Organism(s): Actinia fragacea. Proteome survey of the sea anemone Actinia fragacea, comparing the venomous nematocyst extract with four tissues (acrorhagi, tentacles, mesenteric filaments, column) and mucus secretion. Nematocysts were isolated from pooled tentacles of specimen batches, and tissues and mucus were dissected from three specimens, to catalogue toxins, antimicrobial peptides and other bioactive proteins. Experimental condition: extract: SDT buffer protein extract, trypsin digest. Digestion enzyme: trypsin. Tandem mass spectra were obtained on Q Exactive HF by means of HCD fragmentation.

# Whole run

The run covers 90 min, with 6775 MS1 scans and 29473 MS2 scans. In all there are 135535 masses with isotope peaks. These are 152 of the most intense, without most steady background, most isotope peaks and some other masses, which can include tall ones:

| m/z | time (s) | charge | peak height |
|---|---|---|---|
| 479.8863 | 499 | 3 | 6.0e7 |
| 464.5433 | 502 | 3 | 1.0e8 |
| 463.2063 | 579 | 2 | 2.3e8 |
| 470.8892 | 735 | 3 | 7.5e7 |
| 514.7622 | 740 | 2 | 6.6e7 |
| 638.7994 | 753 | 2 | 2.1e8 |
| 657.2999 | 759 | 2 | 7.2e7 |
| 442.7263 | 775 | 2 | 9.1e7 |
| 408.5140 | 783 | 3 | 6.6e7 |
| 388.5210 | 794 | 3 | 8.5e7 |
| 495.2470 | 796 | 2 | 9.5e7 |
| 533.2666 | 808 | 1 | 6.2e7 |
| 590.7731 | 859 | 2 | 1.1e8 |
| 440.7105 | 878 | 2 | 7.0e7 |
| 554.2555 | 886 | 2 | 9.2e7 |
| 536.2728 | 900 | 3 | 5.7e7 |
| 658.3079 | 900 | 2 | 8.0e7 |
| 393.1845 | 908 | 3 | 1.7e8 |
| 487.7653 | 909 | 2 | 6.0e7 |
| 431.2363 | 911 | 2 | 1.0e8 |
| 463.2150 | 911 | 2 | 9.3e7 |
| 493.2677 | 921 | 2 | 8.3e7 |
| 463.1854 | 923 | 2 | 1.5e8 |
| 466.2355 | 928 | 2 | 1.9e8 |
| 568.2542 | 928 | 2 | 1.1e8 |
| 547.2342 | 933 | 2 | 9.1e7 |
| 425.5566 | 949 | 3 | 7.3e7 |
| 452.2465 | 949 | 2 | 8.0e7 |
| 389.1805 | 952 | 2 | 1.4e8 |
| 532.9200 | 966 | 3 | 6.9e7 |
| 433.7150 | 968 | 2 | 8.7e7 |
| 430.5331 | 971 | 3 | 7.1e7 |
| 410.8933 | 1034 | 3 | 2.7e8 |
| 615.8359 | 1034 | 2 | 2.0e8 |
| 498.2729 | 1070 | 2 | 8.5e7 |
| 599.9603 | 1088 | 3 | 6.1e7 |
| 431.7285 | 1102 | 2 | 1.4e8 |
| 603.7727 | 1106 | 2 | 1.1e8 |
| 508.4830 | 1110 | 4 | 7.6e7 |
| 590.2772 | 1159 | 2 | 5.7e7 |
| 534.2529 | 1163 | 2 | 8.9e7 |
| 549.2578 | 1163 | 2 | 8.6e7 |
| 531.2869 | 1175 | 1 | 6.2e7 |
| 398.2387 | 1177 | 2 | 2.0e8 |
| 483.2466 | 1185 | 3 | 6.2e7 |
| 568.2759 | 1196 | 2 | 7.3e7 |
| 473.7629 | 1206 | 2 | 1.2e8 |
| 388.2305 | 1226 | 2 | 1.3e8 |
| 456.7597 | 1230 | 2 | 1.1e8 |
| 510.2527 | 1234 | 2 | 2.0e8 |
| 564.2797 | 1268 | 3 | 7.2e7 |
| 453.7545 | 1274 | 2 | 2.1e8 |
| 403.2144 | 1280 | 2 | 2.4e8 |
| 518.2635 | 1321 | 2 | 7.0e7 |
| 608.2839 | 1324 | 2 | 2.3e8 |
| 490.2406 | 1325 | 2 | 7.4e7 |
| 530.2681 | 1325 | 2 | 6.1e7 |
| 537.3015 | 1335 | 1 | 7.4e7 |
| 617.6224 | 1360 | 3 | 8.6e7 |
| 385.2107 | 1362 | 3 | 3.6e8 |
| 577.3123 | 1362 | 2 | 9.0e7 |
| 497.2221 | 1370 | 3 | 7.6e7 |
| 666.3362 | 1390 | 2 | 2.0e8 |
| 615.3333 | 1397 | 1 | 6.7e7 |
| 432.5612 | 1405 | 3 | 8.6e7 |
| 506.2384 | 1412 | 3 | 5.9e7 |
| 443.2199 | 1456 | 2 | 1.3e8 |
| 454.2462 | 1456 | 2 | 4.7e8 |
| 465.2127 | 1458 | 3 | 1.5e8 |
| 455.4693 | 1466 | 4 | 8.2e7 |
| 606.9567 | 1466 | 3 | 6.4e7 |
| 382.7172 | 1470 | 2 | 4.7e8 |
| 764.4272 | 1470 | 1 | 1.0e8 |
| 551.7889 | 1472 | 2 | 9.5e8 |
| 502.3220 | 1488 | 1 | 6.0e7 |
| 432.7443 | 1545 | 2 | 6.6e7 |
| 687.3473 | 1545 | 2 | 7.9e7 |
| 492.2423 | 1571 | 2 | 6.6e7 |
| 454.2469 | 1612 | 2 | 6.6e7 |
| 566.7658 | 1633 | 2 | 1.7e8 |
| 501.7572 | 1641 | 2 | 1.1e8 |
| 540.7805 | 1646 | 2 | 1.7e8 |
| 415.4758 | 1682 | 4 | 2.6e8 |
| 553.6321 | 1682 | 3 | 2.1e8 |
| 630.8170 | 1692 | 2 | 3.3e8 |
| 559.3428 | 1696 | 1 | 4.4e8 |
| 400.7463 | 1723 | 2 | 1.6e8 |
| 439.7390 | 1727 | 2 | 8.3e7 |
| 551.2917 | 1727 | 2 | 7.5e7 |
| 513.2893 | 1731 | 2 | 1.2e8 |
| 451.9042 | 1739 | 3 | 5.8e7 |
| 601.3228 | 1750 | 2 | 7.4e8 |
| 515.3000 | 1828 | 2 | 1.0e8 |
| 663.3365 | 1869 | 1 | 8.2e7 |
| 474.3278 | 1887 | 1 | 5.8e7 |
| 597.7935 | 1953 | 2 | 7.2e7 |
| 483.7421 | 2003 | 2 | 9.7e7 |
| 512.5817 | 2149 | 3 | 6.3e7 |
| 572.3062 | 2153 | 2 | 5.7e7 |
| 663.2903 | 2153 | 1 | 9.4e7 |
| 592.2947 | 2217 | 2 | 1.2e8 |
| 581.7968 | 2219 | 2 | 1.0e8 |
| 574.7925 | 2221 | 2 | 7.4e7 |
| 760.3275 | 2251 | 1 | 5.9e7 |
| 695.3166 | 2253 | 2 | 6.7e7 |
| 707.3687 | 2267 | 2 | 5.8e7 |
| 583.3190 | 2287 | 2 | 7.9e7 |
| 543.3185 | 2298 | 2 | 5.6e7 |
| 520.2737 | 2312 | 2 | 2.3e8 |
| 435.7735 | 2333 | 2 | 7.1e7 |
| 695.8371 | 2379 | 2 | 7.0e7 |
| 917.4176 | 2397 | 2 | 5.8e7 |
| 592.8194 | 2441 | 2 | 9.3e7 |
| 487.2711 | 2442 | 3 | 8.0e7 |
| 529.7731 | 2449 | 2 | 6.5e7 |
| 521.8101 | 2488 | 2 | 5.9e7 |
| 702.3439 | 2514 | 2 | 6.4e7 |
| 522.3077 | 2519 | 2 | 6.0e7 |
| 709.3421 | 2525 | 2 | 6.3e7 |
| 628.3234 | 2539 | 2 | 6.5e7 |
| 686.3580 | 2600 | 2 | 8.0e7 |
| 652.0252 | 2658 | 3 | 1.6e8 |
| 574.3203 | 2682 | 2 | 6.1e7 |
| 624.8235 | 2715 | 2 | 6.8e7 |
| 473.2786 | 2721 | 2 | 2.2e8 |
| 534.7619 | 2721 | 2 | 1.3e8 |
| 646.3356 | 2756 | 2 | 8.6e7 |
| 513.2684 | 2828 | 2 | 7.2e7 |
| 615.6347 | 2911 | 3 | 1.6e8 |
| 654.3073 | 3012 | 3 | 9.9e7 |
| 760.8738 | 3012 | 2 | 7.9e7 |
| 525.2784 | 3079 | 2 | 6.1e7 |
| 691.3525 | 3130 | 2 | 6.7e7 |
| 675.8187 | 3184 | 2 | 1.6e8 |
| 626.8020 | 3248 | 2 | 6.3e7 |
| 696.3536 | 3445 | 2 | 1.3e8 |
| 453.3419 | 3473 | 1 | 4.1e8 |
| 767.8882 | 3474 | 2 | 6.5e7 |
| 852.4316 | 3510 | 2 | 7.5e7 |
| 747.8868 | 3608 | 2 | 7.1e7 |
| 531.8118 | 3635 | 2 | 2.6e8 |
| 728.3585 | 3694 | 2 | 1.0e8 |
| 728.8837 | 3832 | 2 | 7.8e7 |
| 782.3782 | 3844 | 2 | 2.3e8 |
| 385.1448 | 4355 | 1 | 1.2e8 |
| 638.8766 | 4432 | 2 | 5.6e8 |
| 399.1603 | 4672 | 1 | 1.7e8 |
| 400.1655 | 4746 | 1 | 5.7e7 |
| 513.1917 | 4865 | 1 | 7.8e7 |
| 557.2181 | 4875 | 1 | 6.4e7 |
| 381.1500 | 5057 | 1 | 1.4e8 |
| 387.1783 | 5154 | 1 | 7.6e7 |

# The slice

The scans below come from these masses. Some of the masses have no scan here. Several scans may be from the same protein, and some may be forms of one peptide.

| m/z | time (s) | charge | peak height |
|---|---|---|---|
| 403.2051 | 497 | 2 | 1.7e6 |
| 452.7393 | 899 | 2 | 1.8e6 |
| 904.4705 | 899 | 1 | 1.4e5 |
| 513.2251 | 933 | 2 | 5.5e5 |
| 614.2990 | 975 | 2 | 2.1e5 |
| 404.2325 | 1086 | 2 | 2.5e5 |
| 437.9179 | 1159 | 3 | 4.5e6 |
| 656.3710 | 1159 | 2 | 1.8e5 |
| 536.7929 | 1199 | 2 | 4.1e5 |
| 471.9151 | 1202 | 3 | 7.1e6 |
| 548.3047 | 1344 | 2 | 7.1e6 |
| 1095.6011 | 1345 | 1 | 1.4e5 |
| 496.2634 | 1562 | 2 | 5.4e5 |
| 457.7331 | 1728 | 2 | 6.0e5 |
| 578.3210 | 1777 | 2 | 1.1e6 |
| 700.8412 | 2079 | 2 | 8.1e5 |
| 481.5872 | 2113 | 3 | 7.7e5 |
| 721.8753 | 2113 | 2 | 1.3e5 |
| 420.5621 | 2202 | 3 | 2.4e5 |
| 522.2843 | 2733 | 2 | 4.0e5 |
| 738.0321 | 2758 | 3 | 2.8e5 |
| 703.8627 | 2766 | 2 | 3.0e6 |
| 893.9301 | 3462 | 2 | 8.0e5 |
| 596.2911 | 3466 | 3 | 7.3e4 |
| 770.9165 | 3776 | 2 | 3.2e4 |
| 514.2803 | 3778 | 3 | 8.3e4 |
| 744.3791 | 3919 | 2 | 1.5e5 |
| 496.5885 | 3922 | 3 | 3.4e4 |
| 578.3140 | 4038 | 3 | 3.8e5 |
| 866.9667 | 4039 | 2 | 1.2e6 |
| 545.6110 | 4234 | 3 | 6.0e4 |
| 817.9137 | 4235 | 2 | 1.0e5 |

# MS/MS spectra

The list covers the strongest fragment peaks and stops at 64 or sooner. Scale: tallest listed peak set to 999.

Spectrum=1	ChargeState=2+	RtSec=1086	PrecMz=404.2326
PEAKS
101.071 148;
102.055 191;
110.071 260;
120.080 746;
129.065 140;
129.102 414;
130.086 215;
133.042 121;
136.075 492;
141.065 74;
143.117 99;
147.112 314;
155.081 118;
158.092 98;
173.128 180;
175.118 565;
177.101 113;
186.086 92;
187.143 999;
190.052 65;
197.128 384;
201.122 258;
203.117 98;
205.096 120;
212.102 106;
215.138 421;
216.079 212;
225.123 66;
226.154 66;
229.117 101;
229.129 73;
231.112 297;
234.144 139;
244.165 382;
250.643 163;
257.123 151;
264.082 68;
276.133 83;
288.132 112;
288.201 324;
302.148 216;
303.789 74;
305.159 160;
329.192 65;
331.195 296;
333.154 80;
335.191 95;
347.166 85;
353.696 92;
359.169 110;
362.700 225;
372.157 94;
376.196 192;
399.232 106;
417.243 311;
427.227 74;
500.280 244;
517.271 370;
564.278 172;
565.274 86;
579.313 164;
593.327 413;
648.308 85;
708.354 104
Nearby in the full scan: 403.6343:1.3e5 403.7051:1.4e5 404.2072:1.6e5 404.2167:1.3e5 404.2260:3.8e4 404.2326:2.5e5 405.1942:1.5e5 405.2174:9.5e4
Fragment assignments:
187.143,a2
136.075,imm. Y
215.138,b2
129.102,y1-H2O
593.327,y5
197.128,b2-H2O
244.165,y2
147.112,y1
331.195,y3
130.086,y1-NH3
226.154,y2-H2O
Possible sequences:
* TIYVSPK - 90%

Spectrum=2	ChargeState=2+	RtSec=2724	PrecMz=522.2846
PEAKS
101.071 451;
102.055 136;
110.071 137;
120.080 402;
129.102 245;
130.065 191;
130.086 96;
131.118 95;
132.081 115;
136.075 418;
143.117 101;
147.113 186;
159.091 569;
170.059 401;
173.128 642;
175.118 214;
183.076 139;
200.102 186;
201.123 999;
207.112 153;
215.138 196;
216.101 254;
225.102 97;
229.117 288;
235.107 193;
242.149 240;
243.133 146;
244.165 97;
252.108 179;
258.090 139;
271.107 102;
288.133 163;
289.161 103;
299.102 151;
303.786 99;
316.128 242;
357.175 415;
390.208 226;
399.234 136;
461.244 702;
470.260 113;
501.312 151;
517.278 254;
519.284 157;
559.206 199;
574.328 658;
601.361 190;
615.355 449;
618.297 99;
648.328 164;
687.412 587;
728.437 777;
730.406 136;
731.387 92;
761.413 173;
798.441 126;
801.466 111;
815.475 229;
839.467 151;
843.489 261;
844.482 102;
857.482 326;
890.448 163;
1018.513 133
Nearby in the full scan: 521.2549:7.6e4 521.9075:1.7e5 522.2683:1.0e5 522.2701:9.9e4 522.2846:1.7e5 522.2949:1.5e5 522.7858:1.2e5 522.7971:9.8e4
Fragment assignments: no ion series assigned
Possible sequences: unidentified

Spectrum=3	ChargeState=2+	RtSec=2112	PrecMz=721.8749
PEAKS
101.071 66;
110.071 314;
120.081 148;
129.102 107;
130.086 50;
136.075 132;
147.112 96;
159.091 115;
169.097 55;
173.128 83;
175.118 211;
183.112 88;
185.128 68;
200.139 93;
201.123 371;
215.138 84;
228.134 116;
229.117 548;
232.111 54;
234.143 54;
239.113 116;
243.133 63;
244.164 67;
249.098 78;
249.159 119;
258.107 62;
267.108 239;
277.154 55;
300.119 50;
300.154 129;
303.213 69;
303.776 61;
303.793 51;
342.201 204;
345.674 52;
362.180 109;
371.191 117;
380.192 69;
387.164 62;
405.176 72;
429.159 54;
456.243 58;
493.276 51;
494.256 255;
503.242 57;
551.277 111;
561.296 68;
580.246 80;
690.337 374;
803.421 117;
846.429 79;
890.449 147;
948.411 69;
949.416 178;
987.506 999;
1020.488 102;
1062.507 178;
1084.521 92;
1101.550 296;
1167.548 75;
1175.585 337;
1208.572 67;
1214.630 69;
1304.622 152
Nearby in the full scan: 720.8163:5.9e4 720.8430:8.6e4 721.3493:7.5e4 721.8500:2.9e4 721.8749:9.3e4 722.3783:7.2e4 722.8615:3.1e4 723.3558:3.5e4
Fragment assignments:
987.506,y8
229.117,b2
690.337,y5
201.123,a2
1101.550,y9
494.256,y8^2
175.118,y1
342.201,b3
890.449,y7
803.421,y6
228.134,int(LN)
551.277,y9^2
200.139,int(LN-CO)
1084.521,y9-NH3
215.138,int(LE-CO)
1214.630,y10
303.213,y2
561.296,y4
243.133,int(LE)
456.243,b4
Possible sequences:
* DLLNPSLEEEKR - 99%

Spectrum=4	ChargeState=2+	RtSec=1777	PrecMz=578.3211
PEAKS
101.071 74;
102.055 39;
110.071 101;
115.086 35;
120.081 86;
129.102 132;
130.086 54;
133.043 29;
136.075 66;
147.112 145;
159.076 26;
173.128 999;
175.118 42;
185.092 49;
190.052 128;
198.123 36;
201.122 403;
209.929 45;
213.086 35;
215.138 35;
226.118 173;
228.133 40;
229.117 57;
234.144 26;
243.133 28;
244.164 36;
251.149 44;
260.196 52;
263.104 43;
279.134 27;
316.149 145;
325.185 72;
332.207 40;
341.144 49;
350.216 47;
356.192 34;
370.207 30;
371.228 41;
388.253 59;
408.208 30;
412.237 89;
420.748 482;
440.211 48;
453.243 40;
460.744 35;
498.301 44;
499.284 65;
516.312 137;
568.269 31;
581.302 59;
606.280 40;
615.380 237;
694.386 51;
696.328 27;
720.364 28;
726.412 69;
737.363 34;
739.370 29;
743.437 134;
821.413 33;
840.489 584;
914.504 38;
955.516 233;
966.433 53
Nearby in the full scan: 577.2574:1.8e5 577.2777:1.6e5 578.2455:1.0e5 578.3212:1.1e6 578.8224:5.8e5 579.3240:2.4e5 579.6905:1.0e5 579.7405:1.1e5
Fragment assignments:
173.128,a2
840.489,y7
420.748,y7^2
201.122,b2
615.380,y5
955.516,y8
226.118,int(PQ)
147.112,y1
316.149,b3
516.312,y4
743.437,y6
129.102,y1-H2O
412.237,y7-NH3^2
101.071,imm. Q
325.185,int(PQV)
726.412,y6-NH3
499.284,y4-NH3
581.302,int(PQVQQ)
388.253,y3
229.117,int(LD)
130.086,y1-NH3
260.196,y2
694.386,int(PQVQQL)
341.144,int(DPQ)
185.092,int(DP-CO)
440.211,int(DPQV)
498.301,y4-H2O
371.228,y3-NH3
453.243,int(PQVQ)
228.133,int(QV)
198.123,int(PQ-CO)
213.086,int(DP)
356.192,int(QVQ)
370.207,int(QQL)
Possible sequences:
* SLDPQVQQLK - 99%

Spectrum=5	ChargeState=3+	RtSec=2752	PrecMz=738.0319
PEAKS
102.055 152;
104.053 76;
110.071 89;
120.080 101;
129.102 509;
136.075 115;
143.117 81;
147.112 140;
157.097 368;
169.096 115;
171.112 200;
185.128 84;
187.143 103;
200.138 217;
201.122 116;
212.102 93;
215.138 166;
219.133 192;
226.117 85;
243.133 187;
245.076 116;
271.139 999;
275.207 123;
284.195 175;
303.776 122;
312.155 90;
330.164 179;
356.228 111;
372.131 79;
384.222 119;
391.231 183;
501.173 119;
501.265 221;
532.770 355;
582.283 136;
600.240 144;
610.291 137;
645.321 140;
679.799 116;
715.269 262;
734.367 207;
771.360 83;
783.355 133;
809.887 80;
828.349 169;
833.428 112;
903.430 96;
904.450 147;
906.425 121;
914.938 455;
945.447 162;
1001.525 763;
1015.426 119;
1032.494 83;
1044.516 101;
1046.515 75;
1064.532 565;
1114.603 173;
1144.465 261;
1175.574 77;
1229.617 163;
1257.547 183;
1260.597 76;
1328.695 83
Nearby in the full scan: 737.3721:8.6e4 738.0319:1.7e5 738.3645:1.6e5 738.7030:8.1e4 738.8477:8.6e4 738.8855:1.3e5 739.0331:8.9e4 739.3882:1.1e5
Fragment assignments:
271.139,b3
1001.525,y9
129.102,a2
914.938,y16^2
157.097,b2
715.269,int(PNC(cam)EVD)
501.265,y9^2
734.367,y6
1114.603,y10
102.055,imm. E
600.240,int(PNC(cam)EV)
147.112,y1
275.207,y2
906.425,y16-NH3^2
501.173,int(PNC(cam)E)
384.222,b4
833.428,y7
356.228,a4
1328.695,y12
372.131,int(PNC(cam))
Possible sequences:
* GVNLPNC(cam)EVDLPAVSEQDKK - 99%

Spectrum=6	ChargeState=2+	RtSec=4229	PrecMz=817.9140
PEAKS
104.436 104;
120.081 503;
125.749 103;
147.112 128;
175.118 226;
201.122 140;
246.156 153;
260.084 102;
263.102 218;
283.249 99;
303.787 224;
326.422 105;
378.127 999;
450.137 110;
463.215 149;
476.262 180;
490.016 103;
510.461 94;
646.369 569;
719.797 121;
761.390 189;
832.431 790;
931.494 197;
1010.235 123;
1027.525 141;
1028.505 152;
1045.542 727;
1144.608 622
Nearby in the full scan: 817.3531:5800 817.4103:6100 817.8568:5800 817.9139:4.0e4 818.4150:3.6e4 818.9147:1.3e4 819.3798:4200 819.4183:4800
Fragment assignments:
378.127,b3
832.431,y8
1045.542,y10
1144.608,y11
646.369,y6
120.081,imm. F
175.118,y1
263.102,b2
931.494,y9
761.390,y7
476.262,y4
246.156,y2
1028.505,y10-NH3
1027.525,y10-H2O
Possible sequences:
* FDDIVNVADGIMVAR - 99%

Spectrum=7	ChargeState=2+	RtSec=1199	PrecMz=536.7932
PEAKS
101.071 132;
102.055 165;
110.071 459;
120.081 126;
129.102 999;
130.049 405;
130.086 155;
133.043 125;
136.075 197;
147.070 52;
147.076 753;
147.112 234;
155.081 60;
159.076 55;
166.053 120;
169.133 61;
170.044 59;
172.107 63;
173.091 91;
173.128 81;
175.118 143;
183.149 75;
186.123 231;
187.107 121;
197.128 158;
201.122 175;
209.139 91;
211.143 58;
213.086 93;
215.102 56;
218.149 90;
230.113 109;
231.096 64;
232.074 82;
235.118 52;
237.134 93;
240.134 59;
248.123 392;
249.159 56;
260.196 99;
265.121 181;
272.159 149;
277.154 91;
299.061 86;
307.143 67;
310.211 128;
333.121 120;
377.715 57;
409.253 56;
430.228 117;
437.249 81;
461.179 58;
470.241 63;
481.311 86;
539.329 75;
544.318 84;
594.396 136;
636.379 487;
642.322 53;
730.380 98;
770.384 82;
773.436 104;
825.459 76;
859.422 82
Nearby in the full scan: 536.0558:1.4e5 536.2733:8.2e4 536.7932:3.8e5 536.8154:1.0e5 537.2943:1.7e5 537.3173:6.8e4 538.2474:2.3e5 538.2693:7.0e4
Fragment assignments:
129.102,a2
147.076,y1
130.049,y1-NH3
248.123,y2
594.396,b6
101.071,imm. Q
310.211,int(PVI)
133.043,imm. C(cam)
333.121,int(C(cam)AT)
230.113,y2-H2O
481.311,b5
770.384,y7-H2O
825.459,b8
231.096,y2-NH3
470.241,int(PVIC(cam))
461.179,y4-H2O
377.715,b7^2
642.322,int(PVIC(cam)AT)
Possible sequences:
* VGKPVIC(cam)ATQ - 99%

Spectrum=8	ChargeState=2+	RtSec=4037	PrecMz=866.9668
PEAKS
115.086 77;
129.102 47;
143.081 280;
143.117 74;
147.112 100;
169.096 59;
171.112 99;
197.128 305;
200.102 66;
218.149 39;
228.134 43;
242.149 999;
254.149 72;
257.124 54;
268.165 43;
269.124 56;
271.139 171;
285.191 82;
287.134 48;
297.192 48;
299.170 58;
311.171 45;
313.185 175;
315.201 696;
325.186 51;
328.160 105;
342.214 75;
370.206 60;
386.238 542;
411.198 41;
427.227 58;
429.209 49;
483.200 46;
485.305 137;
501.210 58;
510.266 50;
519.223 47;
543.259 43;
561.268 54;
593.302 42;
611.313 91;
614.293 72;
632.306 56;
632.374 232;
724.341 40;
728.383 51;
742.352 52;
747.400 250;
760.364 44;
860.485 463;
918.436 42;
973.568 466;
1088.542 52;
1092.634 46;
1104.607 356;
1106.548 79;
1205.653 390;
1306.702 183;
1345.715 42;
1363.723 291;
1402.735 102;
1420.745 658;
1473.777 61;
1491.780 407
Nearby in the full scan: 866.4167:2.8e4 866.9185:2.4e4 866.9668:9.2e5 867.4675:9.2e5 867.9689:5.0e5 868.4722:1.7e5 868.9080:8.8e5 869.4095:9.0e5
Fragment assignments:
242.149,b3
315.201,y3
1420.745,y14
386.238,y4
973.568,y9
860.485,y8
1491.780,y15
1205.653,y11
1104.607,y10
1363.723,y13
143.081,b2
747.400,y7
632.374,y6
1306.702,y12
313.185,b4
485.305,y5
1402.735,y14-H2O
147.112,y1
171.112,int(AV)
611.313,b8-H2O
285.191,a4
115.086,a2
342.214,a5
143.117,int(AV-CO)
1473.777,y15-H2O
370.206,b5
169.096,int(AP)
427.227,b6
299.170,int(AVAG)
742.352,b9-H2O
510.266,b7-H2O
297.192,y3-H2O
287.134,int(AGGT)
129.102,y1-H2O
760.364,b9
268.165,int(VAP)
228.134,int(VAG)
1345.715,y13-H2O
218.149,y2
Possible sequences:
* AAVAGGTTMIIDFVAPAK - 99%

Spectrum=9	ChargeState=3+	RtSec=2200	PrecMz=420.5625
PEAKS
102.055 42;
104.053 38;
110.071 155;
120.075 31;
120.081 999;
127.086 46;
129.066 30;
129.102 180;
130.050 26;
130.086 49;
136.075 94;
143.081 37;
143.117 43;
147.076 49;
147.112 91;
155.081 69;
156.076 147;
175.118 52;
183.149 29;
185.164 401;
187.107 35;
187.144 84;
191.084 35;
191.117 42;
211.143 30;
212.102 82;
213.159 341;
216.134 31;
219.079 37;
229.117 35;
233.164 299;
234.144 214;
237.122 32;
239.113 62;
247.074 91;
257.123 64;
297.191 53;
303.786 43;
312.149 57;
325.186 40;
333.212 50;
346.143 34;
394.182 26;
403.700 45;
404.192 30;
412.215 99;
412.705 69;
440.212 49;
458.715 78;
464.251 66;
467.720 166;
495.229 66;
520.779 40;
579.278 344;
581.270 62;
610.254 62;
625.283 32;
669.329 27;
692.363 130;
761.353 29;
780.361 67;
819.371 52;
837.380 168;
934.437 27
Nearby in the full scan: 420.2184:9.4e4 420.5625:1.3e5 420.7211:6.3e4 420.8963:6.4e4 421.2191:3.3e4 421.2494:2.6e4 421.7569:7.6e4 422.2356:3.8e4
Fragment assignments:
185.164,a2
213.159,b2
837.380,y8
467.720,y9^2
110.071,imm. H
156.076,y1
212.102,int(PGG)
458.715,y9-H2O^2
780.361,y7
495.229,y4
257.123,y2
610.254,y5
239.113,y2-H2O
312.149,y9^3
819.371,y8-H2O
440.212,int(PGGID)
325.186,int(IPGG)
129.066,y2^2
934.437,y9
394.182,y3
Possible sequences:
* LVIPGGIDTHTH - 99%

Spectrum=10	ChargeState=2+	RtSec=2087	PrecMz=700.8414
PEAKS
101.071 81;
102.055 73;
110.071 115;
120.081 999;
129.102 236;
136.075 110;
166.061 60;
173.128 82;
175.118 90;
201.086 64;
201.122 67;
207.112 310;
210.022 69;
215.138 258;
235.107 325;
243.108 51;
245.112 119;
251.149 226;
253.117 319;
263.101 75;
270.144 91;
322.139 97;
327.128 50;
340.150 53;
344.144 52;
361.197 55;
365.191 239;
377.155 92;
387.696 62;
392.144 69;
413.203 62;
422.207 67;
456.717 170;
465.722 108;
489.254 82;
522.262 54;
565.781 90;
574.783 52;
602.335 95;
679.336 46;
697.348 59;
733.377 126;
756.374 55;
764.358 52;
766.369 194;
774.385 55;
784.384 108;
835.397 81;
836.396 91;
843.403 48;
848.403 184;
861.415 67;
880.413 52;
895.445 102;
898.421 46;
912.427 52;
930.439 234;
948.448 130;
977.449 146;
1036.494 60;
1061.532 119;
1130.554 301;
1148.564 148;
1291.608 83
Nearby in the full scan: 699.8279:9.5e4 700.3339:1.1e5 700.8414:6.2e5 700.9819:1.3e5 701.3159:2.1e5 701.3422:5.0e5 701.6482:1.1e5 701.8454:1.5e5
Fragment assignments:
120.081,imm. F
235.107,y2-H2O
253.117,y2
1130.554,b12-H2O
365.191,b3
930.439,b10-H2O
251.149,b2
1148.564,b12
948.448,b10
1061.532,b11
110.071,imm. H
465.722,b10-H2O^2
322.139,y3-H2O
565.781,b12-H2O^2
173.128,int(SL-CO)
422.207,b9-H2O^2
861.415,b9
201.122,int(SL)
387.696,b8^2
1036.494,y11
756.374,b8-H2O
774.385,b8
340.150,y3
574.783,b12^2
843.403,b9-H2O
Possible sequences:
* IHNPPGGTSSLSFS - 99%

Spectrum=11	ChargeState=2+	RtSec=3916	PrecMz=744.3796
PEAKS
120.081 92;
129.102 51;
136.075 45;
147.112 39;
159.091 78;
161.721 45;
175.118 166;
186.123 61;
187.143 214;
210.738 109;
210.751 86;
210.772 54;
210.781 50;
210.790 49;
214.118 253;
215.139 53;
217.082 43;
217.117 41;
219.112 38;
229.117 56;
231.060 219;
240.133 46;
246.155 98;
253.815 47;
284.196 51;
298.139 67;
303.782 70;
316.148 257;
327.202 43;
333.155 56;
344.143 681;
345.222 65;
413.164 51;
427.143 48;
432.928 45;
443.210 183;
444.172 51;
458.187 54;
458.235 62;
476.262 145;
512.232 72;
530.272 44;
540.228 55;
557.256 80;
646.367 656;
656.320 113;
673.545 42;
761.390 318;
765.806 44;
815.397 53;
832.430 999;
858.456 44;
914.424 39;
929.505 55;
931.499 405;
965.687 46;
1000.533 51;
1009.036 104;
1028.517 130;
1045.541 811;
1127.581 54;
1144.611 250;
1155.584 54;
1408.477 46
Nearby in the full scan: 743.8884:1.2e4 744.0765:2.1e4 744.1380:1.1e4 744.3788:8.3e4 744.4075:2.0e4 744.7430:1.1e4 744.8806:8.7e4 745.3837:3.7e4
Compared with scan 6, the neutral mass is about 147.07 Da lighter. The peaks in common include scan 6's y2, y4, y6, y7, y8, y9, y10 and y11. Moved by the same mass: that scan's b3 to 231.060 (b2 here).
Fragment assignments:
832.430,y8
1045.541,y10
344.143,b3
646.367,y6
931.499,y9
761.390,y7
316.148,a3
214.118,int(VN)
1144.611,y11
231.060,b2
443.210,b4
175.118,y1
476.262,y4
1028.517,y10-NH3
656.320,b6
246.155,y2
557.256,b5
345.222,y3
186.123,int(VN-CO)
229.117,int(DI)
540.228,b5-NH3
1127.581,y11-NH3
815.397,y8-NH3
327.202,int(IVN)
Possible sequences:
* DDIVNVADGIMVAR - 99%

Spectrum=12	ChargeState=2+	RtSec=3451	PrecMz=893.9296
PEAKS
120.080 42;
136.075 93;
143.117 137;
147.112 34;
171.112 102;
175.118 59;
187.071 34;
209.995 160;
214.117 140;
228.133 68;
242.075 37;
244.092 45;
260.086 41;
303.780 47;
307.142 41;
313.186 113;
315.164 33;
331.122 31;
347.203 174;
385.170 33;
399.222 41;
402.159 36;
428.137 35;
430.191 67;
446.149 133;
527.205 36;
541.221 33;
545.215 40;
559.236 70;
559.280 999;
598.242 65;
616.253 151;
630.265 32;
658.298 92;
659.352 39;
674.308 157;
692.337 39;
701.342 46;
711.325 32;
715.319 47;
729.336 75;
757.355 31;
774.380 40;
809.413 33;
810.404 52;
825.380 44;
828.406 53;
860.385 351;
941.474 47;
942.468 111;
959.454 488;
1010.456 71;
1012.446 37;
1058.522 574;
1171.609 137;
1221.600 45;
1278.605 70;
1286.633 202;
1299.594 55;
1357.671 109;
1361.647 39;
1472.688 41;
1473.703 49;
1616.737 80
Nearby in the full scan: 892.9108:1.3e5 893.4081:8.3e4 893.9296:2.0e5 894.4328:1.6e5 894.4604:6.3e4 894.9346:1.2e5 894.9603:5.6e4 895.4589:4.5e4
Fragment assignments:
559.280,y5
1058.522,y9
959.454,y8
860.385,y7
1286.633,y11
347.203,y3
674.308,y6
616.253,b7
143.117,a2
1171.609,y10
1357.671,y12
171.112,b2
1616.737,y15
729.336,b8
228.133,b3
430.191,b5
598.242,b7-H2O
175.118,y1
828.406,b9
1473.703,y13 iso1
701.342,a8
1472.688,y13
260.086,int(GSD)
399.222,int(ADIV)
242.075,int(GSD-H2O)
187.071,int(DA)
385.170,int(PDAT)
315.164,b4
711.325,b8-H2O
331.122,int(GSDA)
Possible sequences:
* AVGSDADIVVWDPDATR - 99%

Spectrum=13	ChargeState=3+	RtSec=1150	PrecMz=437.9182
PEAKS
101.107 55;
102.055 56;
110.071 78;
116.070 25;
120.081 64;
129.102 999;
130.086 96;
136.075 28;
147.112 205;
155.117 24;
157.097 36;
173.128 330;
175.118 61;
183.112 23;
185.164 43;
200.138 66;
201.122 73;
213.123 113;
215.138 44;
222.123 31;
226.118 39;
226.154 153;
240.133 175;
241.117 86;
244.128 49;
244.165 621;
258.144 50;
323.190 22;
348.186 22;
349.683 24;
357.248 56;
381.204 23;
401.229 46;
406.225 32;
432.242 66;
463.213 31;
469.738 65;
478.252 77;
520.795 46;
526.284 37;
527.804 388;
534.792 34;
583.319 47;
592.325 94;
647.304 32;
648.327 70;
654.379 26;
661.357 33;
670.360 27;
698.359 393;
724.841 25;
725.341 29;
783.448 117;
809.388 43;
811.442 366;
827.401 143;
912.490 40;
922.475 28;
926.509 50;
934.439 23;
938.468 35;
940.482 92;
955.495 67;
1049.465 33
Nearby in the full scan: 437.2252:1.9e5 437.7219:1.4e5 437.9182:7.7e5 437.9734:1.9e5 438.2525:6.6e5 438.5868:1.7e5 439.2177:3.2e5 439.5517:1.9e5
Fragment assignments:
129.102,y1-H2O
244.165,y2
698.359,b6
811.442,b7
147.112,y1
226.154,y2-H2O
783.448,a7
130.086,y1-NH3
110.071,imm. H
432.242,parent-NH3^3
102.055,imm. E
101.107,imm. K
583.319,b10^2
534.792,b9^2
406.225,b7^2
670.360,a6
349.683,b6^2
Possible sequences:
* M(ox)LHKTALKEPK - 90%
Apparently also in the isolation window: SLVGVDKDVEDKDSNK/4 at m/z 437.72, with b2 201.122, y3 348.186, y4 463.213, y8 934.439, y9 1049.465

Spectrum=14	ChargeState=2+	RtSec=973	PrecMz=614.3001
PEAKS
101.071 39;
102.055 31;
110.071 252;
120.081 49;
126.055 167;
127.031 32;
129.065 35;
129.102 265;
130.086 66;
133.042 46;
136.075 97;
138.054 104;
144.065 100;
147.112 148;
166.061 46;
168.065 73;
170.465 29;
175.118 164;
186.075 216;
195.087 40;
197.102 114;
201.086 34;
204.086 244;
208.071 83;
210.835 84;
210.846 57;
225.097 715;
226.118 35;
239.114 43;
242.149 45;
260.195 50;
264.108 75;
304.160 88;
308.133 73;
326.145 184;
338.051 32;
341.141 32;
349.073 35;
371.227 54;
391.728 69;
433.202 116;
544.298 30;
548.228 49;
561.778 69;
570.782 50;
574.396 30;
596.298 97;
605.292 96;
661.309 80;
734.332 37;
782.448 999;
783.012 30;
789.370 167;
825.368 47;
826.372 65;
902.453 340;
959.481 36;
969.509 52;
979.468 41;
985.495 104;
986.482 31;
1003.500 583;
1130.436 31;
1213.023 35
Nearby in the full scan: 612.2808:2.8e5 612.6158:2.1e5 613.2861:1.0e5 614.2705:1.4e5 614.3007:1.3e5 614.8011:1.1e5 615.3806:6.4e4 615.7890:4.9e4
Fragment assignments:
225.097,b2
1003.500,y8
902.453,y7
110.071,imm. H
326.145,b3
789.370,y6
175.118,y1
433.202,y3
197.102,a2
985.495,y8-H2O
605.292,parent-H2O^2
304.160,y2
661.309,y5
308.133,b3-H2O
561.778,y9-H2O^2
570.782,y9^2
548.228,y4
242.149,int(IQ)
239.114,int(HT)
101.071,imm. Q
102.055,imm. E
986.482,y8-NH3
Possible sequences:
* SHTIQLDEER - 99%

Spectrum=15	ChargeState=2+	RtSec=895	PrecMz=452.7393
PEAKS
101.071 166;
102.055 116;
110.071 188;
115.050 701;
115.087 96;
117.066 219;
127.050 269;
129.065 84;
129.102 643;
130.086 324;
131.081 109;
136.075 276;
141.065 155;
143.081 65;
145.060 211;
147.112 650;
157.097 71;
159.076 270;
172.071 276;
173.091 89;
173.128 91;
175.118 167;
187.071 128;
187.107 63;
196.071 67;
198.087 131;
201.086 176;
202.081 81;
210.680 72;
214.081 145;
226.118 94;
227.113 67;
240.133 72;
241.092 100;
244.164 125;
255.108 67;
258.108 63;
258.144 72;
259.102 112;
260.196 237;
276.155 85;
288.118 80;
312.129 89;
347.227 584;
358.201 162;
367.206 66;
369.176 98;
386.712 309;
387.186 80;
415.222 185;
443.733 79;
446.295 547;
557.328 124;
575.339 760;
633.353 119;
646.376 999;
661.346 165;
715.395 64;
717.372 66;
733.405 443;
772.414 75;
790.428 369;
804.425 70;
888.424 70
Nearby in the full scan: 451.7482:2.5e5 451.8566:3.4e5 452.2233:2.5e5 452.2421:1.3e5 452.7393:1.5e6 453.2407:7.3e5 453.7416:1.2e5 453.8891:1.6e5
Fragment assignments:
646.376,y6
575.339,y5
115.050,b2
147.112,y1
129.102,y1-H2O
347.227,y3
446.295,y4
733.405,y7
790.428,y8
130.086,y1-NH3
386.712,y8-H2O^2
172.071,b3
159.076,int(SA)
127.050,int(GS-H2O)
260.196,y2
117.066,int(GS-CO)
145.060,int(GS)
415.222,y9-H2O^2
201.086,int(AE)
358.201,y7-H2O^2
141.065,int(SA-H2O)
557.328,y5-H2O
102.055,imm. E
259.102,b4
131.081,int(SA-CO)
241.092,b4-H2O
312.129,b5-H2O
173.091,int(AE-CO)
202.081,int(GGS)
288.118,int(SAE)
387.186,int(SAEV)
443.733,parent-H2O^2
772.414,y8-H2O
367.206,y7^2
715.395,y7-H2O
187.107,int(VS)
Possible sequences:
* GGGSAEVSLK - 99%

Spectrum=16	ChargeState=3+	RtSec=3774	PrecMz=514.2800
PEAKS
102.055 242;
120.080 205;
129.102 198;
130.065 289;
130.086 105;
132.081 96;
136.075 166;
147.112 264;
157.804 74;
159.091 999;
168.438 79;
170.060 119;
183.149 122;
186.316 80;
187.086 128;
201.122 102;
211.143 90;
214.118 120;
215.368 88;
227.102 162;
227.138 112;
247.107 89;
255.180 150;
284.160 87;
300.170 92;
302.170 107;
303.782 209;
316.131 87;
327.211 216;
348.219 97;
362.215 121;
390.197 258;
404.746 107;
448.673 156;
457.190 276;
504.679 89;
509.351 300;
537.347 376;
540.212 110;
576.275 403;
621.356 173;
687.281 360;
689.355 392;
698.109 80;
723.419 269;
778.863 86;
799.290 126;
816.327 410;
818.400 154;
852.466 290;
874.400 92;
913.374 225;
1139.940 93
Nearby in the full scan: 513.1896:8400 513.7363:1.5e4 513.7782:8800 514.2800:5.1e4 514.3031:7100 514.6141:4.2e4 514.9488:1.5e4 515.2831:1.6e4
Fragment assignments:
159.091,imm. W
576.275,y4
689.355,y5
537.347,b5
509.351,a5
852.466,b7
130.065,y2-NH3^2
723.419,b6
147.112,y1
390.197,y3
102.055,imm. E
327.211,b3
129.102,y1-H2O
818.400,y6
187.086,y3-NH3^2
362.215,b6^2
130.086,y1-NH3
Possible sequences:
* GLRPLWELWNEK - 99%

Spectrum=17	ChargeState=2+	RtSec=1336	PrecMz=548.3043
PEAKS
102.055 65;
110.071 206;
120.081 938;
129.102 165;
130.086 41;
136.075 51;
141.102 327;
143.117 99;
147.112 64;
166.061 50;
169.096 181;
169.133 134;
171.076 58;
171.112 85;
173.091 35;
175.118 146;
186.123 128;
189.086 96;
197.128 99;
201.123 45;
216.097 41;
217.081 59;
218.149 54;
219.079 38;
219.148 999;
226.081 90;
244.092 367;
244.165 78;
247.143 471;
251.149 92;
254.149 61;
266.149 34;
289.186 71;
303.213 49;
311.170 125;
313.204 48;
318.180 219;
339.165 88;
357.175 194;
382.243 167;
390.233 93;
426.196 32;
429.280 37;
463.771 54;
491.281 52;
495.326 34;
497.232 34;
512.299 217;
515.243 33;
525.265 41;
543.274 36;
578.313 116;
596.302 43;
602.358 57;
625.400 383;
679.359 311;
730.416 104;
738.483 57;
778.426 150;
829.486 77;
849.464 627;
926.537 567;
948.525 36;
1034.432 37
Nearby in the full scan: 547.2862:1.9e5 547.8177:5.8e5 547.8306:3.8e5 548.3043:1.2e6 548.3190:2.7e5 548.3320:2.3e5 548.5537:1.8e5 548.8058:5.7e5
Fragment assignments:
219.148,a2
120.081,imm. F
849.464,y9
247.143,b2
679.359,y7
318.180,b3
129.102,y1-H2O
778.426,y8
578.313,y6
143.117,int(VA-CO)
189.086,int(TS)
390.233,y4
171.112,int(VA)
289.186,y3
147.112,y1
171.076,int(TS-H2O)
218.149,y2
491.281,y5
201.123,y2-NH3
130.086,y1-NH3
948.525,y10
173.091,int(TA)
Possible sequences:
* FVAVTSTTAAK - 99%

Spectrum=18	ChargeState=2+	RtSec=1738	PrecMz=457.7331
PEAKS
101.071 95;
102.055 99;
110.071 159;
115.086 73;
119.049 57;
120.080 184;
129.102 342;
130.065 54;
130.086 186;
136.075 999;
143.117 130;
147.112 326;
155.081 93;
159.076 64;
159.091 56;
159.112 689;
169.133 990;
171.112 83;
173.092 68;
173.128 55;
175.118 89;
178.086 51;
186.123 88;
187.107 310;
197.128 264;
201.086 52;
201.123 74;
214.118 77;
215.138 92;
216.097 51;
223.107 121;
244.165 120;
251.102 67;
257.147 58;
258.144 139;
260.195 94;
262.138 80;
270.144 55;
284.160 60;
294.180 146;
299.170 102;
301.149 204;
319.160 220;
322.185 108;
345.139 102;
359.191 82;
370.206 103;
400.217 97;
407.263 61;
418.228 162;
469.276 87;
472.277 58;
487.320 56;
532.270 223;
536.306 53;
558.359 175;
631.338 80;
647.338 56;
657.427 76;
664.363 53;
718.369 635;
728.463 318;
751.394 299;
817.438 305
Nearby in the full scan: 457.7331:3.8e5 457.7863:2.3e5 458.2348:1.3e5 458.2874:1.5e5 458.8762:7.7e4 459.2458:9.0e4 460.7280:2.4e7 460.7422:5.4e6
Fragment assignments:
136.075,imm. Y
129.102,y1-H2O
147.112,y1
751.394,y6
130.086,y1-NH3
120.080,imm. F
294.180,y2
223.107,a2
345.139,int(SQE)
102.055,imm. E
101.071,imm. Q
251.102,b2
407.263,y3
647.338,y5-NH3
664.363,y5
536.306,y4
Possible sequences:
* YSQELFK - 99%
Apparently also in the isolation window: SVAVAGAVIK/2 at m/z 457.79, with b2 187.107, b3 258.144, y2 260.195, y5 487.320, y6 558.359, y7 657.427, y8 728.463

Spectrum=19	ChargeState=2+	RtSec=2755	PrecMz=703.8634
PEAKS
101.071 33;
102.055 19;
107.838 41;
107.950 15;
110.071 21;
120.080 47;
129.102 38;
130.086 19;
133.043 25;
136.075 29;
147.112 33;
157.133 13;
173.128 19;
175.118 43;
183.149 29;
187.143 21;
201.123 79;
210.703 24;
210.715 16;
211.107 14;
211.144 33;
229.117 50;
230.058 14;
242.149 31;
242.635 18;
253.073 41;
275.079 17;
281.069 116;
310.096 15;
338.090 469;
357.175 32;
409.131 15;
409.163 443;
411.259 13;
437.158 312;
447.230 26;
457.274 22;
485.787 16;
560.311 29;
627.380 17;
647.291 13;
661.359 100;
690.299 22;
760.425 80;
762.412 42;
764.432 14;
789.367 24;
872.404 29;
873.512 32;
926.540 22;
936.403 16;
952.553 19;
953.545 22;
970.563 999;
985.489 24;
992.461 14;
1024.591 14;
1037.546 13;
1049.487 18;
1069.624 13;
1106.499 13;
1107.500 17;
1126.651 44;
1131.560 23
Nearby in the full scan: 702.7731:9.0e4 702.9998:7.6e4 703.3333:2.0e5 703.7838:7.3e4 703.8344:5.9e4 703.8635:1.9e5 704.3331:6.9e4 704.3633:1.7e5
Fragment assignments:
970.563,y9
338.090,b3
409.163,a4
437.158,b4
281.069,b2
661.359,y6
760.425,y7
201.123,int(VT)
1126.651,y11
175.118,y1
253.073,a2
211.144,int(PL)
101.071,imm. Q
873.512,y8
183.149,int(PL-CO)
560.311,y5
447.230,y4
953.545,y9-NH3
110.071,imm. H
952.553,y9-H2O
173.128,int(VT-CO)
485.787,y9^2
310.096,a3
647.291,b6
1069.624,y10
411.259,int(PLVT)
Possible sequences:
* C(pyrocam)HGVPLVTISQGR - 75%

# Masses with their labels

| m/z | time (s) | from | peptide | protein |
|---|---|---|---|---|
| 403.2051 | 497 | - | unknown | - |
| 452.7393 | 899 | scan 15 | GGGSAEVSLK | Pyruvate kinase (A0A6P8I9C5) |
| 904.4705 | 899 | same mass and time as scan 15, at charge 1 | GGGSAEVSLK | Pyruvate kinase (A0A6P8I9C5) |
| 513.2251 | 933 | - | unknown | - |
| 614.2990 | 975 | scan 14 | SHTIQLDEER | Uncharacterized protein LOC116295440 (A0A6P8HRU5) |
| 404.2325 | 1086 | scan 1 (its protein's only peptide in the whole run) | TIYVSPK | Uncharacterized protein LOC116298950 isoform X1 (A0A6P8I809) (rests on one peptide) |
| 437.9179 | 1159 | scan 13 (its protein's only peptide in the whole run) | M(ox)LHKTALKEPK | Uncharacterized protein LOC116294980 (A0A6P8I0Y4) (rests on one peptide) |
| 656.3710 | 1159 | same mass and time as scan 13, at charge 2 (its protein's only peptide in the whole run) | M(ox)LHKTALKEPK | Uncharacterized protein LOC116294980 (A0A6P8I0Y4) (rests on one peptide) |
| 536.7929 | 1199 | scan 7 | VGKPVIC(cam)ATQ | Pyruvate kinase (A0A6P8I9C5) |
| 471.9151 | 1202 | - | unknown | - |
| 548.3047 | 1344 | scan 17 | FVAVTSTTAAK | dihydropyrimidinase (A0A6P8JAU8) |
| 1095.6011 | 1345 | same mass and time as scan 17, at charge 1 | FVAVTSTTAAK | dihydropyrimidinase (A0A6P8JAU8) |
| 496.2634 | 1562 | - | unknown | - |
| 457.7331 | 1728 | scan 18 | YSQELFK | Cdc42-interacting protein 4 homolog (A0A6P8IB18) |
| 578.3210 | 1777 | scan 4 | SLDPQVQQLK | Cdc42-interacting protein 4 homolog (A0A6P8IB18) |
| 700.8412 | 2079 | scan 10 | IHNPPGGTSSLSFS | dihydropyrimidinase (A0A6P8JAU8) |
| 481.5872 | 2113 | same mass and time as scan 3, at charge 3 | DLLNPSLEEEKR | 40S ribosomal protein S27 (A0A6P8ICE8) |
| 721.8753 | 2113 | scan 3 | DLLNPSLEEEKR | 40S ribosomal protein S27 (A0A6P8ICE8) |
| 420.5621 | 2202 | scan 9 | LVIPGGIDTHTH | dihydropyrimidinase (A0A6P8JAU8) |
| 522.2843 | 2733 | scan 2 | unknown | - |
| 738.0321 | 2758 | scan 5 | GVNLPNC(cam)EVDLPAVSEQDKK | Pyruvate kinase (A0A6P8I9C5) |
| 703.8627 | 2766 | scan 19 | C(pyrocam)HGVPLVTISQGR (uncertain) | dihydropyrimidinase (A0A6P8JAU8), if the peptide is right |
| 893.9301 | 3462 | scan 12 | AVGSDADIVVWDPDATR | dihydropyrimidinase (A0A6P8JAU8) |
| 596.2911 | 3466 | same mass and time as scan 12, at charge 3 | AVGSDADIVVWDPDATR | dihydropyrimidinase (A0A6P8JAU8) |
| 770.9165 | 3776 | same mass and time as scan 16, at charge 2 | GLRPLWELWNEK | Uncharacterized protein LOC116295440 (A0A6P8HRU5) |
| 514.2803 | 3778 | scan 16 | GLRPLWELWNEK | Uncharacterized protein LOC116295440 (A0A6P8HRU5) |
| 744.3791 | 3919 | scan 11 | DDIVNVADGIMVAR | Pyruvate kinase (A0A6P8I9C5) |
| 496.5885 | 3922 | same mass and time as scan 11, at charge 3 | DDIVNVADGIMVAR | Pyruvate kinase (A0A6P8I9C5) |
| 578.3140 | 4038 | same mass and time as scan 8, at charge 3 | AAVAGGTTMIIDFVAPAK | dihydropyrimidinase (A0A6P8JAU8) |
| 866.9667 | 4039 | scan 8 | AAVAGGTTMIIDFVAPAK | dihydropyrimidinase (A0A6P8JAU8) |
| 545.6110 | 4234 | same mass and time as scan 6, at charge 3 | FDDIVNVADGIMVAR | Pyruvate kinase (A0A6P8I9C5) |
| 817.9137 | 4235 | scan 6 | FDDIVNVADGIMVAR | Pyruvate kinase (A0A6P8I9C5) |

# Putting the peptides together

- Scans 4 and 18: 2 peptides of Cdc42-interacting protein 4 homolog (LOC116298273, A0A6P8IB18, Actinia tenebrosa). These scans cover residues 342-351 and 390-396 of its 514 residues.
- Scans 5, 6, 7, 11 and 15: 5 peptides of Pyruvate kinase (LOC116300021, A0A6P8I9C5, Actinia tenebrosa). These scans cover residues 124-133, 206-225, 278-292 and 318-327 of its 553 residues.
- Scans 8, 9, 10, 12 and 17: 5 peptides of dihydropyrimidinase (LOC116307765, A0A6P8JAU8, Actinia tenebrosa). These scans cover residues 58-69, 89-106, 374-384, 396-412 and 555-568 of its 568 residues. Scan 19 may belong here too.
- Scans 14 and 16: 2 peptides of Uncharacterized protein LOC116295440 (LOC116295440, A0A6P8HRU5, Actinia tenebrosa). These scans cover residues 949-958 and 1180-1191 of its 1272 residues.